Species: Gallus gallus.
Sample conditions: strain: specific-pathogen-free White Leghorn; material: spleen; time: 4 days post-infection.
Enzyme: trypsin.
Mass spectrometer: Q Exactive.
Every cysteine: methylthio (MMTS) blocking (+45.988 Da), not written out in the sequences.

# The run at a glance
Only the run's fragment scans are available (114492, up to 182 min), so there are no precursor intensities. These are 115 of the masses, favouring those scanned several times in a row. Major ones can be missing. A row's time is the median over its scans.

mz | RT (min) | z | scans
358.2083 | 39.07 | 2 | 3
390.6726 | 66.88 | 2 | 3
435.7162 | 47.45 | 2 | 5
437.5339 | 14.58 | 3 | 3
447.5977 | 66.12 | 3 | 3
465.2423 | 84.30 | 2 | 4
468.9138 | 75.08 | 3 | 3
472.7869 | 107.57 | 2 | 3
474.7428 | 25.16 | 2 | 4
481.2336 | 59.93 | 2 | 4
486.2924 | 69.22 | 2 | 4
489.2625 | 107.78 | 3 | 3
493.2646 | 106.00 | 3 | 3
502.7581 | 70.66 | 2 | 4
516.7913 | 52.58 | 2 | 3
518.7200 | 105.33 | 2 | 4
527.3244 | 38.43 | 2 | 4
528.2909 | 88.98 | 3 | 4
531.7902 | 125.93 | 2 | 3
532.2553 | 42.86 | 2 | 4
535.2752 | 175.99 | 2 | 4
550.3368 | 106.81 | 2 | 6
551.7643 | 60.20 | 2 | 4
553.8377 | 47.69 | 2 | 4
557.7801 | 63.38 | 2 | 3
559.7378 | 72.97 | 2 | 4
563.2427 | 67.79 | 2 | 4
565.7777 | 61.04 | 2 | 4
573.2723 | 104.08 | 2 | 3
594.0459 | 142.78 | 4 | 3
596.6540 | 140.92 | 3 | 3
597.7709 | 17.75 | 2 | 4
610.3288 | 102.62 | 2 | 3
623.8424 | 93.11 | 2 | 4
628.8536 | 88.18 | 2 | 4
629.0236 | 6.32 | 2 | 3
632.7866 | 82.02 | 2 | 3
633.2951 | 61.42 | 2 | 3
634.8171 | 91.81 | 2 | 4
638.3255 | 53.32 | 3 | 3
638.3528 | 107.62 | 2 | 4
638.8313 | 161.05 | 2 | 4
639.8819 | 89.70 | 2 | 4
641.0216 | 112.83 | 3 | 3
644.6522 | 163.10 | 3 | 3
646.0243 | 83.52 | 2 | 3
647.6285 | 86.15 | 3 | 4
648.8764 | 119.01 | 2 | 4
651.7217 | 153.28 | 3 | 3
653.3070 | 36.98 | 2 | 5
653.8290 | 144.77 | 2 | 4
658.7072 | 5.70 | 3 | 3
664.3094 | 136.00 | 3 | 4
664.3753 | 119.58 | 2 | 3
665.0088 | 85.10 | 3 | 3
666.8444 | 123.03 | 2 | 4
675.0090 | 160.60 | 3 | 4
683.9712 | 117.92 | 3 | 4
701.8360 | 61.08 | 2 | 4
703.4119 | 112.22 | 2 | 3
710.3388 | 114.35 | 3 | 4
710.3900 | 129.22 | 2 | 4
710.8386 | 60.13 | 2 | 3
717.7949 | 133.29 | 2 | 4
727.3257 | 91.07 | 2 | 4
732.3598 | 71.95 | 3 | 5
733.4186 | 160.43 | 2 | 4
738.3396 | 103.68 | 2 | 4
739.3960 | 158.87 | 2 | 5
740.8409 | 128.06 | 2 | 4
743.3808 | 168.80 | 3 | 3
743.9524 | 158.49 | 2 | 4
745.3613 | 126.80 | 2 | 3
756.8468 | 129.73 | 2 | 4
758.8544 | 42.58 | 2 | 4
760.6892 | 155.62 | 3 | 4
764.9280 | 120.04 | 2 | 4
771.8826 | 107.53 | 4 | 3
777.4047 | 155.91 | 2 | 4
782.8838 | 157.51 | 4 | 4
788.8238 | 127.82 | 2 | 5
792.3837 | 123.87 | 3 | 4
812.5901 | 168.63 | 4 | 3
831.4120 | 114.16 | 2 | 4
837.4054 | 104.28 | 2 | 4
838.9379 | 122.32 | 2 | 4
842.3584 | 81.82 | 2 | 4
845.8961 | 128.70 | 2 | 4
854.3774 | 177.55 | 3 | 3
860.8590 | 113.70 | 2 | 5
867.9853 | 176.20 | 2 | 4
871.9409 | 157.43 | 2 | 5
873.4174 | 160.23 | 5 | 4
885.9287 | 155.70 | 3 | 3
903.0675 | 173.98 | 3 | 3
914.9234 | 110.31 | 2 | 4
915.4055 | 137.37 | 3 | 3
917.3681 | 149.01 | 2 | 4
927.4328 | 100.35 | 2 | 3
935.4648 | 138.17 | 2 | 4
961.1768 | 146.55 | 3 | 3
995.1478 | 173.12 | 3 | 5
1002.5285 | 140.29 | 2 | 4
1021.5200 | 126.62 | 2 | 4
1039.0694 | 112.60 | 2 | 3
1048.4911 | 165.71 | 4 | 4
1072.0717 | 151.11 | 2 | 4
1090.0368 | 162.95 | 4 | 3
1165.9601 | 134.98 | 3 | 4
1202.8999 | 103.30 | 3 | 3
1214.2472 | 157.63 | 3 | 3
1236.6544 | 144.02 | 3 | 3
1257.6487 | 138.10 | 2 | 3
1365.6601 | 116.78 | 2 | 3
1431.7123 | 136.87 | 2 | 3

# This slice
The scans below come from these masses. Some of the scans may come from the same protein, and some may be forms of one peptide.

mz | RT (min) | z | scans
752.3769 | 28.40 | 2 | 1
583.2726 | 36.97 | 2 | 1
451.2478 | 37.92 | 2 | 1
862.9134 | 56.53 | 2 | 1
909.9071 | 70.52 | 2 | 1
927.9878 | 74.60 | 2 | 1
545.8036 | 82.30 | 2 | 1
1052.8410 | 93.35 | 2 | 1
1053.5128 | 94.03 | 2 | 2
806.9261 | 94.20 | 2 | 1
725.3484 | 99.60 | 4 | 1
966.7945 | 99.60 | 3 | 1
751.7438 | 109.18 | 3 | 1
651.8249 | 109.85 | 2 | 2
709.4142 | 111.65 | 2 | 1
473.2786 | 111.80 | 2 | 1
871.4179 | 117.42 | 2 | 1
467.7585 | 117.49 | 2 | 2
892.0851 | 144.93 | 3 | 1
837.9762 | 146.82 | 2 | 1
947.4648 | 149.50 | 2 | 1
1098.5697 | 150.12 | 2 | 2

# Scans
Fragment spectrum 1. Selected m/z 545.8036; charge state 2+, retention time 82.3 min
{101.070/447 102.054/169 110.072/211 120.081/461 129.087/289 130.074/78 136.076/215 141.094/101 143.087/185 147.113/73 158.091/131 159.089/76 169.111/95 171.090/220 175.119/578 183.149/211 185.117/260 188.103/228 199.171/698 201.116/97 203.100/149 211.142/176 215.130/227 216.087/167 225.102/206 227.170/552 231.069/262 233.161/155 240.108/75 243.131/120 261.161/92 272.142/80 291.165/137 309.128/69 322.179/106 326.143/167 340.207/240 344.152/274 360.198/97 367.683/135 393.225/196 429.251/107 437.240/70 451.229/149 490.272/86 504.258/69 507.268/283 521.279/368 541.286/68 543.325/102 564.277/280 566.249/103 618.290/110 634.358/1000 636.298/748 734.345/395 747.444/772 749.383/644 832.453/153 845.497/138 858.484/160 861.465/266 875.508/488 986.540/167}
Peak identities: y_1 +R (175.12), y_2 +F (322.18), y_3 +A (393.23), y_4 +Q (521.28), y_5 +L (634.36), y_6 +I (747.44), y_7 +Q (875.51), b_3 +NTQ (344.15), y_1-NH3 (158.09), y_4-NH3 (504.26), y_7-NH3 (858.48), b_3-H2O (326.14), a_2 (188.10), imm(Q) (101.07), imm(F) (120.08)
Rank 1: NTQILQAFR, probability 99%

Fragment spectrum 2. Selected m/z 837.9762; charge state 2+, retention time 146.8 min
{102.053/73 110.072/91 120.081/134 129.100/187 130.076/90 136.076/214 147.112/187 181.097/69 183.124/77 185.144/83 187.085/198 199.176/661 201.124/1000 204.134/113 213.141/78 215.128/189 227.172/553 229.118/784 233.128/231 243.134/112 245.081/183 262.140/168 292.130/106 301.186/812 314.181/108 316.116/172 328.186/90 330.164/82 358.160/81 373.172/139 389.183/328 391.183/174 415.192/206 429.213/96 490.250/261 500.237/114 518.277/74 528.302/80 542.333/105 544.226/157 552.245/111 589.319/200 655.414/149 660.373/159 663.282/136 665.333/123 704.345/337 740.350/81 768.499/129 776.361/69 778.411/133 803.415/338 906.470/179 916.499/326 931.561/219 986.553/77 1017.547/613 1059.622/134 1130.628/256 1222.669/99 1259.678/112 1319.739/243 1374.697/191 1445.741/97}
Peak identities: y_1 +K (147.11), y_2 +G (204.13), y_3 +P (301.19), y_5 +QL (542.33), y_6 +L (655.41), y_7 +L (768.50), y_8 +Y (931.56), y_9 +Q (1059.62), y_10 +Y (1222.67), y_11 +P (1319.74), y_11 2+ (660.37), b_2 +IL (227.17), internal PYQ (389.18), internal PYQY (552.25), internal PYQYL (665.33), internal PYQYLL (778.41), imm(Y) (136.08)
Rank 1: ILEPYQYLLQLPGK, probability 99%

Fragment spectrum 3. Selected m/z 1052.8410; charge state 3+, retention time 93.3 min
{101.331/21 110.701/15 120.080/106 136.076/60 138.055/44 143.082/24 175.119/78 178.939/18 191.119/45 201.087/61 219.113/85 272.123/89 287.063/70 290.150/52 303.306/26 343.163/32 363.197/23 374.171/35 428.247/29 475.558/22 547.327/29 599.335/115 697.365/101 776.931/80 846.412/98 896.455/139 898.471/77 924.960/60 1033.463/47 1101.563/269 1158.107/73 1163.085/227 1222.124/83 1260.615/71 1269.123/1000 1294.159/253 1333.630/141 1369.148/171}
Peak identities: y_1 +R (175.12), y_10 2+ (547.33), y_15 2+ (776.93), y_18 2+ +GGE (898.47), y_24 2+ (1163.09), y_26 2+ +PD (1269.12), y_27 2+ +E (1333.63), y_28 2+ +A (1369.15), b_2 +FA (219.11), b_3 +A (290.15), y_26-NH3 2+ (1260.62), a_2 (191.12), internal AA (143.08), internal AE (201.09), internal AAE (272.12), internal AAEA (343.16), imm(F) (120.08)
Rank 1: FAAEAEPDSGGAQEGGEPAFGSPGSLTRPPIR isolated at M+1, probability 90%

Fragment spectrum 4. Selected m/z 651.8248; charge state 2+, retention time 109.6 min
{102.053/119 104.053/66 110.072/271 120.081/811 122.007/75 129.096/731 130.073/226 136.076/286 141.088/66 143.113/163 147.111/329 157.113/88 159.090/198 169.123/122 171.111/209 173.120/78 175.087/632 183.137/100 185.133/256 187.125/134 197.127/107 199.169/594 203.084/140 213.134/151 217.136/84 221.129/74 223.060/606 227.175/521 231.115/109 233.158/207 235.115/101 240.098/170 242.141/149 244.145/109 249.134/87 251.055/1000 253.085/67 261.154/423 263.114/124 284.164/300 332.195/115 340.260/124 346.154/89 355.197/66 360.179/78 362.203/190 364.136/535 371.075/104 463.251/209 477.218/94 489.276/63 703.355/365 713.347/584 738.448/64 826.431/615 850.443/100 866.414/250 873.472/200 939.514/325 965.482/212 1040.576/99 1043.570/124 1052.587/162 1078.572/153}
Peak identities: y_1 +K (147.11), y_2 +N (261.15), y_3 +T (362.20), y_4 +T (463.25), y_6 +SY (713.35), y_7 +I (826.43), y_8 +L (939.51), y_9 +L (1052.59), b_2 +TC (251.06), b_3 +L (364.14), b_4 +L (477.22), a_2 (223.06), internal LLI (340.26), imm(Y) (136.08)
Rank 1: TCLLISYTTNK, probability 99%

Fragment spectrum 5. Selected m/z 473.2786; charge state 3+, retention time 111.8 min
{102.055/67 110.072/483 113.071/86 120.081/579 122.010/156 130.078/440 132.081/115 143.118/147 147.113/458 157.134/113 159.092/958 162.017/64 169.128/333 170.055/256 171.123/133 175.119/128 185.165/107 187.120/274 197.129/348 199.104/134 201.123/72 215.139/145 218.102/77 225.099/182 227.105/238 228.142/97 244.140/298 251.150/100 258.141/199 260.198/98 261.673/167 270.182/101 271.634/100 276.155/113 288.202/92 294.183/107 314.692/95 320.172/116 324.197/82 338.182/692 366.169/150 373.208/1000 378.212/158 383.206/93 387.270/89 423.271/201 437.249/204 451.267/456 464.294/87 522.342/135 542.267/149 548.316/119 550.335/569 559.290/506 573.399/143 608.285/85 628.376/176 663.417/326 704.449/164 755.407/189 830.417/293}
Peak identities: y_1 +K (147.11), y_2 +E (276.16), y_3 +P (373.21), y_4 +W (559.29), y_6 +PV (755.41), y_6 2+ (378.21), b_2 +IS (201.12), b_3 +H (338.18), b_4 +L (451.27), b_5 +V (550.34), b_6 +L (663.42), y_4-NH3 2+ (271.63), b_3-H2O (320.17), a_4 (423.27), a_5 (522.34), internal PV (197.13), internal SH (225.10), internal PE (227.11), internal HL (251.15), internal PVW (383.21), internal SHLV (437.25), imm(E) (102.06), imm(H) (110.07), imm(W) (159.09)
Rank 1: ISHLVLPVWPEK, probability 99%

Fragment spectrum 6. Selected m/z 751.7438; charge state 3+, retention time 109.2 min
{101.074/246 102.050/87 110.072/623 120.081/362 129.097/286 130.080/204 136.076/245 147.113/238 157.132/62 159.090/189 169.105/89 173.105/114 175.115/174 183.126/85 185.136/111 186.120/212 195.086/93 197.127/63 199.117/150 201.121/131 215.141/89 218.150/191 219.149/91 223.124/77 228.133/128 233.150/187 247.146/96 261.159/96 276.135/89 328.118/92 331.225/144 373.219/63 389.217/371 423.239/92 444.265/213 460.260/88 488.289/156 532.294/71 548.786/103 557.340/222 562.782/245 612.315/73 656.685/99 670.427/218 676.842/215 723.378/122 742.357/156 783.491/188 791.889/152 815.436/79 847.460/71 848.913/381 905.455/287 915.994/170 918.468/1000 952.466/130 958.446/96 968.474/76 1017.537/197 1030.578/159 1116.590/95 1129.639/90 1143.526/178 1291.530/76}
Peak identities: y_1 +K (147.11), y_2 +A (218.15), y_9 (1030.58), y_16 2+ (847.46), y_17 2+ +H (915.99), y_18 3+ +H (656.69), b_4 (423.24), b_11 2+ (562.78), b_12 2+ +V (612.32), b_13 2+ +E (676.84), b_14 2+ +M (742.36), b_15 2+ +V (791.89), b_16 2+ +N (848.91), b_17 2+ +L (905.46), y_2-NH3 (201.12), imm(H) (110.07)
Rank 1: TALHHAALN(deam)GHVEMVNLLLAK, probability 95%

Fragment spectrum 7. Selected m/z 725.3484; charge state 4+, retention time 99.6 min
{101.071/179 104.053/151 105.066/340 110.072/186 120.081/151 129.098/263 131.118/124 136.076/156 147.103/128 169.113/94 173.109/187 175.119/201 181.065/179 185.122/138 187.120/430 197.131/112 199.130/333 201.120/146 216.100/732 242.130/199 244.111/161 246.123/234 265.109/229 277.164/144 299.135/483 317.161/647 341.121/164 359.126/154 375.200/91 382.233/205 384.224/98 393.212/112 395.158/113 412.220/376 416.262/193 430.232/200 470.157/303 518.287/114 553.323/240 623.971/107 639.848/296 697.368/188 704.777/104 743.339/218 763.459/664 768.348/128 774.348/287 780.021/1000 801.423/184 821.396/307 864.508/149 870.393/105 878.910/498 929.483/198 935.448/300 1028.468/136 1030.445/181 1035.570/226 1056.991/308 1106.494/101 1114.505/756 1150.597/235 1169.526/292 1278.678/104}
Peak identities: y_1 +R (175.12), y_4 +VAA (416.26), y_5 +H (553.32), y_5 2+ (277.16), y_7 +PL (763.46), y_7 2+ (382.23), y_8 +T (864.51), y_10 +GN (1035.57), y_10 2+ (518.29), y_11 +D (1150.60), y_12 +K (1278.68), y_12 2+ (639.85), y_13 2+ +D (697.37), y_15 2+ +CV (821.40), y_16 2+ +D (878.91), y_17 2+ +I (935.45), y_17 3+ (623.97), y_19 2+ +GE (1028.47), y_20 2+ +G (1056.99), y_21 2+ +N(deam) (1114.51), y_21 3+ (743.34), b_2 +SQ (216.10), b_4 +TL (430.23), y_16-NH3 2+ (870.39), y_22-H2O 2+ (1169.53), b_3-H2O (299.14), b_4-H2O (412.22), imm(Q) (101.07), imm(H) (110.07)
Rank 1: SQTLIQN(deam)GGEIDCVDKDGNTPLHVAAR, probability 90%

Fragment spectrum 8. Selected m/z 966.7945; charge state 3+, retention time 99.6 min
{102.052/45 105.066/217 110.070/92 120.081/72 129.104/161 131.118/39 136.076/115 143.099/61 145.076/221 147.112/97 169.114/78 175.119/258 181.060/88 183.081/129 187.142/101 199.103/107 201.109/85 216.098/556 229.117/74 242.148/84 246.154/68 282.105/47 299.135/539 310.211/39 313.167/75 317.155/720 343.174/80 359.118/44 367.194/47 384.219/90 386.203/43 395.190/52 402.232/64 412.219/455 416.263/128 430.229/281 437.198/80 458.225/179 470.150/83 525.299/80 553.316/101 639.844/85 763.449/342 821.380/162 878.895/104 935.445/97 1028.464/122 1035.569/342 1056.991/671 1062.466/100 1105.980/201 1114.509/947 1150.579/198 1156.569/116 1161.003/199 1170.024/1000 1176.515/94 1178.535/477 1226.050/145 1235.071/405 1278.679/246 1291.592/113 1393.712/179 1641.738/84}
The same neutral mass as scan 7, at another charge and at about the same time. The peaks in common include that scan's y_12, y_12 2+, y_15 2+, y_16 2+, y_17 2+, y_19 2+, y_20 2+ and y_21 2+.
Peak identities: y_1 +R (175.12), y_2 +A (246.15), y_4 +VA (416.26), y_5 +H (553.32), y_7 +PL (763.45), y_10 +GNT (1035.57), y_11 +D (1150.58), y_12 +K (1278.68), y_12 2+ (639.84), y_13 +D (1393.71), y_15 2+ +CV (821.38), y_16 2+ +D (878.90), y_17 2+ +I (935.45), y_19 2+ +GE (1028.46), y_20 2+ +G (1056.99), y_21 2+ +N(deam) (1114.51), y_22 2+ +Q (1178.54), y_23 2+ +I (1235.07), b_2 +SQ (216.10), b_4 +TL (430.23), b_24 2+ (1291.59), y_21-NH3 2+ (1105.98), y_22-NH3 2+ (1170.02), y_23-H2O 2+ (1226.05), b_3-H2O (299.14), b_4-H2O (412.22), b_5-H2O (525.30), a_4 (402.23), internal ID (229.12), internal IQ (242.15), internal N(deam)GGE (359.12), internal VDKD (458.23), imm(H) (110.07)
Rank 1: SQTLIQN(deam)GGEIDCVDKDGNTPLHVAAR, probability 99%

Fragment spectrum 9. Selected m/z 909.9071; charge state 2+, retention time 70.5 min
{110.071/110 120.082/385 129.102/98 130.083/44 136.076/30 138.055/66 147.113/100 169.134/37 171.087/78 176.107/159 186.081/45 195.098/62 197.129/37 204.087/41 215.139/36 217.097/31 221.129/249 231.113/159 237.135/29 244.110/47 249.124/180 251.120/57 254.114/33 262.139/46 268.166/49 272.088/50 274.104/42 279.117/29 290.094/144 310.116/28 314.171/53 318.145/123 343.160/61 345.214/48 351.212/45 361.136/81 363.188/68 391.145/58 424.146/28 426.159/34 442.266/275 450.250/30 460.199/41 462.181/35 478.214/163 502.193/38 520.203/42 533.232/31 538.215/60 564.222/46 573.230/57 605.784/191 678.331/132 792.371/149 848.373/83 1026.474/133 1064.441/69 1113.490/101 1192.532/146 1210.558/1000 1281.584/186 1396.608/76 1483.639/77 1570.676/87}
Peak identities: y_1 +K (147.11), y_2 +D (262.14), y_3 +T (363.19), y_4 +D (478.21), y_6 +SI (678.33), y_7 +N (792.37), y_9 +SF (1026.47), y_10 +S (1113.49), y_11 +P (1210.56), y_11 2+ (605.78), y_12 +A (1281.58), y_13 +D (1396.61), y_14 +S (1483.64), y_15 +S (1570.68), b_2 +FT (249.12), b_5 +SSD (538.22), y_1-H2O (129.10), y_4-H2O (460.20), y_11-H2O (1192.53), b_2-H2O (231.11), b_3-H2O (318.15), b_5-H2O (520.20), a_2 (221.13), internal SDA (274.10), internal APSS (343.16), internal SSDA (361.14), internal TSSD (391.15), internal PSSFN (533.23), imm(F) (120.08)
Rank 1: FTSSDAPSSFNSIDTDK, probability 99%

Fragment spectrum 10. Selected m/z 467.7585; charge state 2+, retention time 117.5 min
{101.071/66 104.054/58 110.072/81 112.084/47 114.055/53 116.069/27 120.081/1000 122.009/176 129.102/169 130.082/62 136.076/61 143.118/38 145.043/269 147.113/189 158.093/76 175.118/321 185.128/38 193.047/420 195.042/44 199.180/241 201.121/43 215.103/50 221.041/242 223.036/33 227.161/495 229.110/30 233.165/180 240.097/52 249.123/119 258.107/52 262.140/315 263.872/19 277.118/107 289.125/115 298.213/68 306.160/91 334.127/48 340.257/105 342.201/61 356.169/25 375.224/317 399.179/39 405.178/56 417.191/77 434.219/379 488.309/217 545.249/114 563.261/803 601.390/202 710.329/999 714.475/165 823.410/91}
Peak identities: y_1 +K (147.11), y_2 +D (262.14), y_3 +L (375.22), y_4 +I (488.31), y_5 +L (601.39), y_6 +L (714.48), b_2 +CA (221.04), b_3 +L (334.13), y_1-H2O (129.10), a_1 (122.01), a_2 (193.05), internal ALL (298.21), internal LLI (340.26), internal ILD (342.20)
Rank 1: CALLILDK, probability 99%

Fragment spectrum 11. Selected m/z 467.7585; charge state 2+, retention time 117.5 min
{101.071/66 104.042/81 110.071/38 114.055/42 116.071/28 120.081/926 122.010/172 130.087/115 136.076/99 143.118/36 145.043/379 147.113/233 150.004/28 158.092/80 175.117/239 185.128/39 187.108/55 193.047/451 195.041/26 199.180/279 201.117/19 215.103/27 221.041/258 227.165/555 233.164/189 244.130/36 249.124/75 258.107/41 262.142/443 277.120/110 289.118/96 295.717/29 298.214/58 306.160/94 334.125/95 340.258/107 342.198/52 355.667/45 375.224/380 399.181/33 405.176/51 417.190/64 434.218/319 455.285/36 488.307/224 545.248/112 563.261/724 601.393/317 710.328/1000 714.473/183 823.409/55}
The same precursor as scan 10 and at about the same time. Shared peaks include scan 10's b_2, b_3, y_1, y_2, y_3, y_4, y_5 and y_6.
Peak identities: y_1 +K (147.11), y_2 +D (262.14), y_3 +L (375.22), y_4 +I (488.31), y_5 +L (601.39), y_6 +L (714.47), b_2 +CA (221.04), b_3 +L (334.13), y_1-NH3 (130.09), y_2-H2O (244.13), a_1 (122.01), a_2 (193.05), internal ALL (298.21), internal LLI (340.26), internal LILD (455.29)
Rank 1: CALLILDK, probability 99%

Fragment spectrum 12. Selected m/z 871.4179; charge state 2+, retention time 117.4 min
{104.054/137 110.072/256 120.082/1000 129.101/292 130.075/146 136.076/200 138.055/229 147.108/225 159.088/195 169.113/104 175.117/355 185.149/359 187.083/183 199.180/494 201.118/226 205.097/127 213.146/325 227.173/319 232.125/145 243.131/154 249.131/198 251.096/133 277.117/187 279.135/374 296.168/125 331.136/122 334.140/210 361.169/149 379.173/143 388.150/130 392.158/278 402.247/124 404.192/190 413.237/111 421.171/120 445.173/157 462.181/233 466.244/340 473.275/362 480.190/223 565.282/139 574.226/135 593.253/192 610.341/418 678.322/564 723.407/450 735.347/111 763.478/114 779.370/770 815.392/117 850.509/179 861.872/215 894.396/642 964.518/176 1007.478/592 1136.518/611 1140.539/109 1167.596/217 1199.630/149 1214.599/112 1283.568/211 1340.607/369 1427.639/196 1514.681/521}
Peak identities: y_1 +R (175.12), y_4 +SFG (466.24), y_6 +PD (678.32), y_7 +T (779.37), y_8 +D (894.40), y_9 +I (1007.48), y_10 +E (1136.52), y_11 +F (1283.57), y_12 +G (1340.61), y_13 +S (1427.64), y_14 +S (1514.68), b_2 +LL (227.17), a_2 (199.18), internal GF (205.10), internal EI (243.13), internal FE (277.12), internal GFE (334.14), internal SGFE (421.17), imm(F) (120.08)
Rank 1: LLSSGFEIDTPDSFGR isolated at M+1, probability 90%

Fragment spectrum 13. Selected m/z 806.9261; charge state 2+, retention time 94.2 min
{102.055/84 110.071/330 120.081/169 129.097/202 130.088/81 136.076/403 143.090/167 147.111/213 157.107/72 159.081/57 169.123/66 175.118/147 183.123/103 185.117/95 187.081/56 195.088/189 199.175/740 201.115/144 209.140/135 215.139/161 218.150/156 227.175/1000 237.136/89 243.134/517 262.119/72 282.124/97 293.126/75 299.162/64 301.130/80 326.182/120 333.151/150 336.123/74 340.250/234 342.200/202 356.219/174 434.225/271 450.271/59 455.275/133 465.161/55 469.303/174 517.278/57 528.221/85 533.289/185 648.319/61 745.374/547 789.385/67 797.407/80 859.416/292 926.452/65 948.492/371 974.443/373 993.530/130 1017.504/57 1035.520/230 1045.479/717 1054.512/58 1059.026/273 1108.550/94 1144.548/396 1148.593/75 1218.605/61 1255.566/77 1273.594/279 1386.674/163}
Peak identities: y_1 +K (147.11), y_2 +A (218.15), y_4 +TD (434.23), y_5 +V (533.29), y_6 +D (648.32), y_7 +P (745.37), y_8 +N (859.42), y_9 +D (974.44), y_10 +A (1045.48), y_11 +V (1144.55), y_12 +E (1273.59), y_13 +L (1386.67), b_2 +LL (227.18), b_4 +LE (469.30), y_1-NH3 (130.09), internal LE-CO (215.14), internal LE (243.13), internal LEV (342.20), internal LLE (356.22), imm(E) (102.06)
Rank 1: LLLEVADNPDVTDAK, probability 99%

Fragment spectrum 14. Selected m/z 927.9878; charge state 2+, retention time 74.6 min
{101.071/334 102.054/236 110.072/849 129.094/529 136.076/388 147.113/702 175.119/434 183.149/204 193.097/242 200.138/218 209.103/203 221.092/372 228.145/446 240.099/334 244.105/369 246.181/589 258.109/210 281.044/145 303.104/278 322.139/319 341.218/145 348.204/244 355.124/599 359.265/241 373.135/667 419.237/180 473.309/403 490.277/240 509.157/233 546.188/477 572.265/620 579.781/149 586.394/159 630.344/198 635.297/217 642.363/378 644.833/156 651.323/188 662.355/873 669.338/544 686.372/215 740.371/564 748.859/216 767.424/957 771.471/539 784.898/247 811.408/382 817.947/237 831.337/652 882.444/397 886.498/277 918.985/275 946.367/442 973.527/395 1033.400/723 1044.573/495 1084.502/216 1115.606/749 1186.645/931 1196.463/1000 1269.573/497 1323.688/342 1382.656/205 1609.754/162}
Peak identities: y_1 +K (147.11), y_2 +V (246.18), y_3 +I (359.27), y_4 +N (473.31), y_5 +I (586.39), y_7 +GQ (771.47), y_8 +N(deam) (886.50), y_9 +S (973.53), y_10 +A (1044.57), y_11 +A (1115.61), y_12 +A (1186.65), y_13 +H (1323.69), y_13 2+ (662.36), y_15 2+ +PL (767.42), y_16 2+ +T (817.95), b_2 +GY (221.09), b_3 +T (322.14), b_6 +PLH (669.34), b_7 +A (740.37), b_8 +A (811.41), b_9 +A (882.44), b_11 +SN(deam) (1084.50), b_13 +GQ (1269.57), b_13 2+ (635.30), b_14 +I (1382.66), b_15 2+ +N (748.86), b_6-H2O (651.32), a_2 (193.10), precursor-H2O 2+ (918.99), internal HA (209.10), internal INI (341.22), internal PLH (348.20), internal PLHA (419.24), internal PLHAA (490.28), imm(Q) (101.07), imm(H) (110.07), imm(Y) (136.08)
Rank 1: GYTPLHAAASN(deam)GQINIVK, probability 99%

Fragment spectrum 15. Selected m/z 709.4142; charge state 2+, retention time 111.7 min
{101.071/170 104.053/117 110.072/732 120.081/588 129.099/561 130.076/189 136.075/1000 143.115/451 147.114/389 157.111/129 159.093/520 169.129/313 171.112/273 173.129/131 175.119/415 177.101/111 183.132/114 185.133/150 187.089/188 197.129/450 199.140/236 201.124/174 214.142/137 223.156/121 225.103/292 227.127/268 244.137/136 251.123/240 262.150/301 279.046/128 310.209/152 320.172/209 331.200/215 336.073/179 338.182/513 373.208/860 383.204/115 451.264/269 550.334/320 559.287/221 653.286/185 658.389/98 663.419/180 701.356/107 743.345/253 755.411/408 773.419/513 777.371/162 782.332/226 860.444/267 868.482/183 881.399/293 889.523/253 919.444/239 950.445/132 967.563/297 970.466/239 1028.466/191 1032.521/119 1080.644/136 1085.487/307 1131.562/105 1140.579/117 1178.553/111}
The same neutral mass as scan 5, in a different charge state and at about the same time. The peaks in common include that scan's b_3, b_4, b_5, b_6, y_1, y_3, y_4 and y_6.
Peak identities: y_1 +K (147.11), y_3 +PE (373.21), y_4 +W (559.29), y_6 +PV (755.41), y_7 +L (868.48), y_8 +V (967.56), y_9 +L (1080.64), b_2 +IS (201.12), b_3 +H (338.18), b_4 +L (451.26), b_5 +V (550.33), b_6 +L (663.42), b_3-H2O (320.17), a_2 (173.13), imm(H) (110.07), imm(W) (159.09)
Rank 1: ISHLVLPVWPEK, probability 99%

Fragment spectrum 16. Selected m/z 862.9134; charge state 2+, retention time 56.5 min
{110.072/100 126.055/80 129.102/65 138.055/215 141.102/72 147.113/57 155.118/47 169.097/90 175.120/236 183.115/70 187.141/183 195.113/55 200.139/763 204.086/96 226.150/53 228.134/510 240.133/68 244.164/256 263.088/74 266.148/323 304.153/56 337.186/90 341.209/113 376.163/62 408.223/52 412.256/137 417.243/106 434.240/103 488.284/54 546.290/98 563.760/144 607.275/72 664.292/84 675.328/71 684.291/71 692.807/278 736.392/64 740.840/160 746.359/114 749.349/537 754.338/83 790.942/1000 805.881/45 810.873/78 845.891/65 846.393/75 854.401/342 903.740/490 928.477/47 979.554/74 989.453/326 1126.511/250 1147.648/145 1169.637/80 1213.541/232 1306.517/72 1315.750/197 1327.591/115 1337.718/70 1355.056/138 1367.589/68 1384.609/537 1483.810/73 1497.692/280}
Peak identities: y_1 +R (175.12), y_3 +LE (417.24), y_4 +E (546.29), y_5 +E (675.33), y_6 +A (746.36), y_8 +EN (989.45), y_9 +H (1126.51), y_9 2+ (563.76), y_10 +S (1213.54), y_10 2+ (607.28), y_11 +N (1327.59), y_11 2+ (664.29), y_12 +G (1384.61), y_12 2+ (692.81), y_13 +L (1497.69), y_13 2+ (749.35), y_14 2+ +I (805.88), b_2 +NI (228.13), y_12-NH3 (1367.59), y_12-NH3 2+ (684.29), y_13-NH3 2+ (740.84), a_2 (200.14), precursor-NH3 2+ (854.40), imm(H) (110.07)
Rank 1: NILGNSHENAEELER, probability 99%

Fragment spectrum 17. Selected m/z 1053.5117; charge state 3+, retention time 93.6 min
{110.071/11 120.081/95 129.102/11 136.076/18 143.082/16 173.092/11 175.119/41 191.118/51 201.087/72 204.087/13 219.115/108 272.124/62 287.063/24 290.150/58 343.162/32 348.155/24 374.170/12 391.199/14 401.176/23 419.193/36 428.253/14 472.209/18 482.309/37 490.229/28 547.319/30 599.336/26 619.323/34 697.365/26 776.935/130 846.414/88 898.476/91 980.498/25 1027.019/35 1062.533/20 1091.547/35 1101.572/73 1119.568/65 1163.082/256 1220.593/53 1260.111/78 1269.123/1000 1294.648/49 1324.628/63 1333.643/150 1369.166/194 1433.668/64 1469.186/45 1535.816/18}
Peak identities: y_1 +R (175.12), y_4 +PPI (482.31), y_10 2+ (547.32), y_15 2+ (776.94), y_18 2+ +GGE (898.48), y_20 2+ +QE (1027.02), y_21 2+ +A (1062.53), y_23 2+ +GG (1119.57), y_24 2+ +S (1163.08), y_25 2+ +D (1220.59), y_26 2+ +P (1269.12), y_27 2+ +E (1333.64), y_28 2+ +A (1369.17), y_29 2+ +E (1433.67), y_30 2+ +A (1469.19), b_2 +FA (219.12), b_3 +A (290.15), b_4 +E (419.19), b_5 +A (490.23), y_15-NH3 (1535.82), y_26-H2O 2+ (1260.11), y_27-H2O 2+ (1324.63), b_4-H2O (401.18), a_2 (191.12), a_4 (391.20), internal AA (143.08), internal AE-CO (173.09), internal AE (201.09), internal AAE (272.12), internal AAEA (343.16), imm(F) (120.08)
Rank 1: FAAEAEPDSGGAQEGGEPAFGSPGSLTRPPIR isolated at M+3, probability 90%

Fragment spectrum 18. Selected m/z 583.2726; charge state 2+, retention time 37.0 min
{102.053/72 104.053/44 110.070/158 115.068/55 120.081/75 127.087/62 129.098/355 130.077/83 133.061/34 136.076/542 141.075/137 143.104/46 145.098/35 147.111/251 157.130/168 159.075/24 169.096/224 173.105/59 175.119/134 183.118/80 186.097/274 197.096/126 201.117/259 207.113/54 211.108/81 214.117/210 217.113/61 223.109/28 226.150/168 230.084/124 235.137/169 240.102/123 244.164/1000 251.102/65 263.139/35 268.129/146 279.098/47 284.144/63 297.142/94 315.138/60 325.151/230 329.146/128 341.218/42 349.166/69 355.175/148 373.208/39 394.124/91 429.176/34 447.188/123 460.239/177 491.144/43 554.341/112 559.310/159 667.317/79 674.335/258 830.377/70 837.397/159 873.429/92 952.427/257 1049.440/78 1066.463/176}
Peak identities: y_1 +K (147.11), y_2 +P (244.16), y_3 +E (373.21), y_4 +S (460.24), y_5 +V (559.31), y_6 +D (674.34), y_7 +Y (837.40), y_8 +D (952.43), y_9 +N (1066.46), b_2 +VN (214.12), b_3 +D (329.15), y_9-NH3 (1049.44), internal DY-CO (251.10), internal DY (279.10), internal DYD (394.12), imm(Y) (136.08)
Rank 1: VNDYDVSEPK, probability 99%

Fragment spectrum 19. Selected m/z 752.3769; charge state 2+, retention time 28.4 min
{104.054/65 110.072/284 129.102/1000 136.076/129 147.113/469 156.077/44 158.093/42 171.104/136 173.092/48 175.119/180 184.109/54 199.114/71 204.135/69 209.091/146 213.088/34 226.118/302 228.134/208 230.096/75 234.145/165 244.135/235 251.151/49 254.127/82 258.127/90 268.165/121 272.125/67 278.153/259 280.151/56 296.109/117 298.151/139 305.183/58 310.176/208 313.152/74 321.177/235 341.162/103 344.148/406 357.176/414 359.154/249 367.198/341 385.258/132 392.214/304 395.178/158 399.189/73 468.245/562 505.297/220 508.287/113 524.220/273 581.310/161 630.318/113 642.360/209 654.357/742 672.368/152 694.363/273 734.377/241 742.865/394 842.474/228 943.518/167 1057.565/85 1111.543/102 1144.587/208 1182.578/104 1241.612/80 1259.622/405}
Peak identities: y_1 +K (147.11), y_2 +S (234.15), y_3 +S (321.18), y_4 +A (392.21), y_5 +L (505.30), y_6 +H (642.36), y_8 +SL (842.47), y_9 +T (943.52), y_10 +N (1057.57), y_11 +S (1144.59), y_12 +D (1259.62), y_12 2+ (630.32), y_13 2+ +K (694.36), b_3 +DKD (359.15), b_10 (1111.54), b_11 +A (1182.58), y_1-H2O (129.10), y_12-H2O (1241.61), b_2-H2O (226.12), precursor-H2O 2+ (742.87), imm(H) (110.07)
Rank 1: DKDSNTSLHLASSK isolated at M+1, probability 99%

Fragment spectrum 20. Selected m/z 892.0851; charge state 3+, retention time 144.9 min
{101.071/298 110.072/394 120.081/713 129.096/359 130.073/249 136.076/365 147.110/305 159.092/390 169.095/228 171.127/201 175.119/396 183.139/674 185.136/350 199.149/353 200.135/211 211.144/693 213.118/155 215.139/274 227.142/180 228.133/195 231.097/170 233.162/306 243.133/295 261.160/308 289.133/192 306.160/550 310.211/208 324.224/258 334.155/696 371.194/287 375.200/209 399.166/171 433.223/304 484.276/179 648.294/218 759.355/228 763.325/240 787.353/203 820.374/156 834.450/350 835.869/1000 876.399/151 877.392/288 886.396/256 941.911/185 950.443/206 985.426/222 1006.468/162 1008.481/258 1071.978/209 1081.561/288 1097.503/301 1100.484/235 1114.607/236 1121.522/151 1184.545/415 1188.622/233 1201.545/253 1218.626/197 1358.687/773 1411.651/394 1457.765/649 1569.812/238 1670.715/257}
Peak identities: y_1 +R (175.12), y_3 +AE (375.20), y_6 +SAD (648.29), y_7 +D (763.33), y_8 +I (876.40), y_10 +SH (1100.48), y_11 +T (1201.55), y_14 2+ +WDA (787.35), y_15 +P (1670.72), y_15 2+ (835.87), y_16 2+ +T (886.40), y_19 2+ +LEE (1071.98), y_20 2+ +V (1121.52), b_2 +WF (334.16), b_3 +V (433.22), y_16-H2O 2+ (877.39), y_17-H2O 2+ (941.91), a_2 (306.16), internal PWD (399.17), imm(H) (110.07), imm(F) (120.08), imm(W) (159.09)
Rank 1: WFVVLEETPWDATSHIDSADAER, probability 99%

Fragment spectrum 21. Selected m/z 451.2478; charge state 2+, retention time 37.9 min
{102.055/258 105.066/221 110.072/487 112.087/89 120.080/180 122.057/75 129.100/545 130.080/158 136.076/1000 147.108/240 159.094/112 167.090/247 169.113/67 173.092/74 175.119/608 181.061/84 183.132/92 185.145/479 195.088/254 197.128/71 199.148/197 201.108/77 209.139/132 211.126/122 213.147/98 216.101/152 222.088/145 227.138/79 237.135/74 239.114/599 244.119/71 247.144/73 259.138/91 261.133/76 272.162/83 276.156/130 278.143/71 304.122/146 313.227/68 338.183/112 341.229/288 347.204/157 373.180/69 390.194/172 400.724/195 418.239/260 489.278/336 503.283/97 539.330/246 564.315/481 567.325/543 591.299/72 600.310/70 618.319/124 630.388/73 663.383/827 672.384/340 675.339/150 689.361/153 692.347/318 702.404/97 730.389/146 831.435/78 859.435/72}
Peak identities: y_1 +R (175.12), y_4 +FLE (564.32), y_5 +V (663.38), y_6 2+ +H (400.72), b_2 +TH (239.11), b_3 +V (338.18), imm(E) (102.06), imm(H) (110.07), imm(R-NH3) (112.09), imm(F) (120.08)
Rank 1: THVFLER, probability 95%
Looks chimeric with: RLAPEYEAAATR, charge 3, m/z 449.91; its peaks: b_3 (341.23), y_3 (347.20), y_4 (418.24), y_5 (489.28), b_5 (567.33), y_6 (618.32), b_6 (730.39), b_7 (859.44)

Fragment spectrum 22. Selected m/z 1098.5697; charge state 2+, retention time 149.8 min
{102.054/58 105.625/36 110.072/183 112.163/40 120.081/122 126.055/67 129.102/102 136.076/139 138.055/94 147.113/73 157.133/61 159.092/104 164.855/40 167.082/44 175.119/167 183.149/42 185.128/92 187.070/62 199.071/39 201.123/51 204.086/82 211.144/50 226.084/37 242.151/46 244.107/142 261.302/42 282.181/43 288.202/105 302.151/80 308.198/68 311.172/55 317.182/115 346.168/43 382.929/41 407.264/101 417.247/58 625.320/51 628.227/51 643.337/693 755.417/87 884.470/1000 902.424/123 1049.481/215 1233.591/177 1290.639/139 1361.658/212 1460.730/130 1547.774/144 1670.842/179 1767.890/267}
Peak identities: y_1 +R (175.12), y_2 +I (288.20), y_3 +E (417.25), y_5 +PE (643.34), y_8 +SGD (902.42), y_9 +F (1049.48), y_11 +AI (1233.59), y_12 +Q (1361.66), y_13 +V (1460.73), y_15 +PL (1670.84), y_16 2+ +P (884.47), b_2 +LA (185.13), y_5-H2O (625.32), a_2 (157.13), internal PL-CO (183.15), internal AD (187.07), internal PL (211.14), internal PPL (308.20), internal PPLV (407.26), imm(E) (102.05), imm(F) (120.08)
Rank 1: LADQPPLVQAIFSGDPEEIR isolated at M+1, probability 98%

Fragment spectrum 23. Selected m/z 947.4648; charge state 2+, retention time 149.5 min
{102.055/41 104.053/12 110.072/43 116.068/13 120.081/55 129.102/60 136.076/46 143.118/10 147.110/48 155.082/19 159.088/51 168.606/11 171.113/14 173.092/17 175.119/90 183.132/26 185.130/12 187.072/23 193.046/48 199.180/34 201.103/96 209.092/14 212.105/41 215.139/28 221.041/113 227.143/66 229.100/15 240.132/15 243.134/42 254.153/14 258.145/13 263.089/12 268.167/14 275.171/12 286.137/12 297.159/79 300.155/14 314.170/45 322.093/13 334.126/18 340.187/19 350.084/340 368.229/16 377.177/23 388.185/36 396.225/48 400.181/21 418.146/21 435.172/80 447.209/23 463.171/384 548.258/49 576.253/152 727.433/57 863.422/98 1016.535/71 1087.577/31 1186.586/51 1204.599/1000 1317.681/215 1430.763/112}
Peak identities: y_1 +R (175.12), y_3 +SD (377.18), y_8 (863.42), y_12 (1317.68), y_13 +I (1430.76), b_2 +CA (221.04), b_3 +E (350.08), b_4 +I (463.17), b_5 +I (576.25), a_2 (193.05), a_3 (322.09), a_4 (435.17), a_5 (548.26), internal EI-CO (215.14), internal PM (229.10), internal EI (243.13), internal AEI (314.17), internal SSVN (388.19), imm(E) (102.06), imm(M) (104.05)
Rank 1: CAEIIIPMLSSVNVSDR isolated at M+1, probability 99%

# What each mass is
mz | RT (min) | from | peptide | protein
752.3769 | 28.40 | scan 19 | DKDSNTSLHLASSK isolated at M+1 | ANKRD44
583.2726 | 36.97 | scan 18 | VNDYDVSEPK | TOR1AIP1
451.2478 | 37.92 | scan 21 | THVFLER | TOR1AIP1
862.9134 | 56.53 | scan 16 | NILGNSHENAEELER | ANKRD44
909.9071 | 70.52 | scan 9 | FTSSDAPSSFNSIDTDK | TOR1AIP1
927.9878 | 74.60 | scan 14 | GYTPLHAAASN(deam)GQINIVK | ANKRD44
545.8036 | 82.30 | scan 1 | NTQILQAFR | TOR1AIP1
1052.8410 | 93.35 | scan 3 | FAAEAEPDSGGAQEGGEPAFGSPGSLTRPPIR isolated at M+1 | TOR1AIP1
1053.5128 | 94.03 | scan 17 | FAAEAEPDSGGAQEGGEPAFGSPGSLTRPPIR isolated at M+3 | TOR1AIP1
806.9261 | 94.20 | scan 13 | LLLEVADNPDVTDAK | ANKRD44
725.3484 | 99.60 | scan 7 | SQTLIQN(deam)GGEIDCVDKDGNTPLHVAAR | ANKRD44
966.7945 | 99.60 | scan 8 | SQTLIQN(deam)GGEIDCVDKDGNTPLHVAAR | ANKRD44
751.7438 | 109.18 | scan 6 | TALHHAALN(deam)GHVEMVNLLLAK | ANKRD44
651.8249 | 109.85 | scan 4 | TCLLISYTTNK | CDC42
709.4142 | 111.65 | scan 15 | ISHLVLPVWPEK | TOR1AIP1
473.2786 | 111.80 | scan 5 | ISHLVLPVWPEK | TOR1AIP1
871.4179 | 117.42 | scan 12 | LLSSGFEIDTPDSFGR isolated at M+1 | ANKRD44
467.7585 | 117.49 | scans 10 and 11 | CALLILDK | ANKRD44
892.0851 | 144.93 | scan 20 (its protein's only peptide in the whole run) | WFVVLEETPWDATSHIDSADAER | ARHGAP35 (rests on one peptide)
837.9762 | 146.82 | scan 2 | ILEPYQYLLQLPGK | GGPS1
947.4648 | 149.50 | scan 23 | CAEIIIPMLSSVNVSDR isolated at M+1 | ANKRD44
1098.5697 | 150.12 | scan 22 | LADQPPLVQAIFSGDPEEIR isolated at M+1 | ANKRD44

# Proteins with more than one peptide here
- Scans 1, 3, 5, 9, 15, 17, 18 and 21: 6 peptides of Torsin-1A-interacting protein 1 (TOR1AIP1, A0A8V0YFE8). These scans cover residues 25-56, 78-87, 184-192, 213-219, 363-379 and 387-398 of its 406 residues.
- Scans 6, 7, 8, 10, 11, 12, 13, 14, 16, 19, 22 and 23: 10 peptides of Serine/threonine-protein phosphatase 6 regulatory ankyrin repeat subunit B (ANKRD44, Q5F478). These scans cover residues 6-25, 122-138, 142-162, 206-223, 322-348, 391-406, 488-502, 652-666, 900-913 and 918-925 of its 990 residues.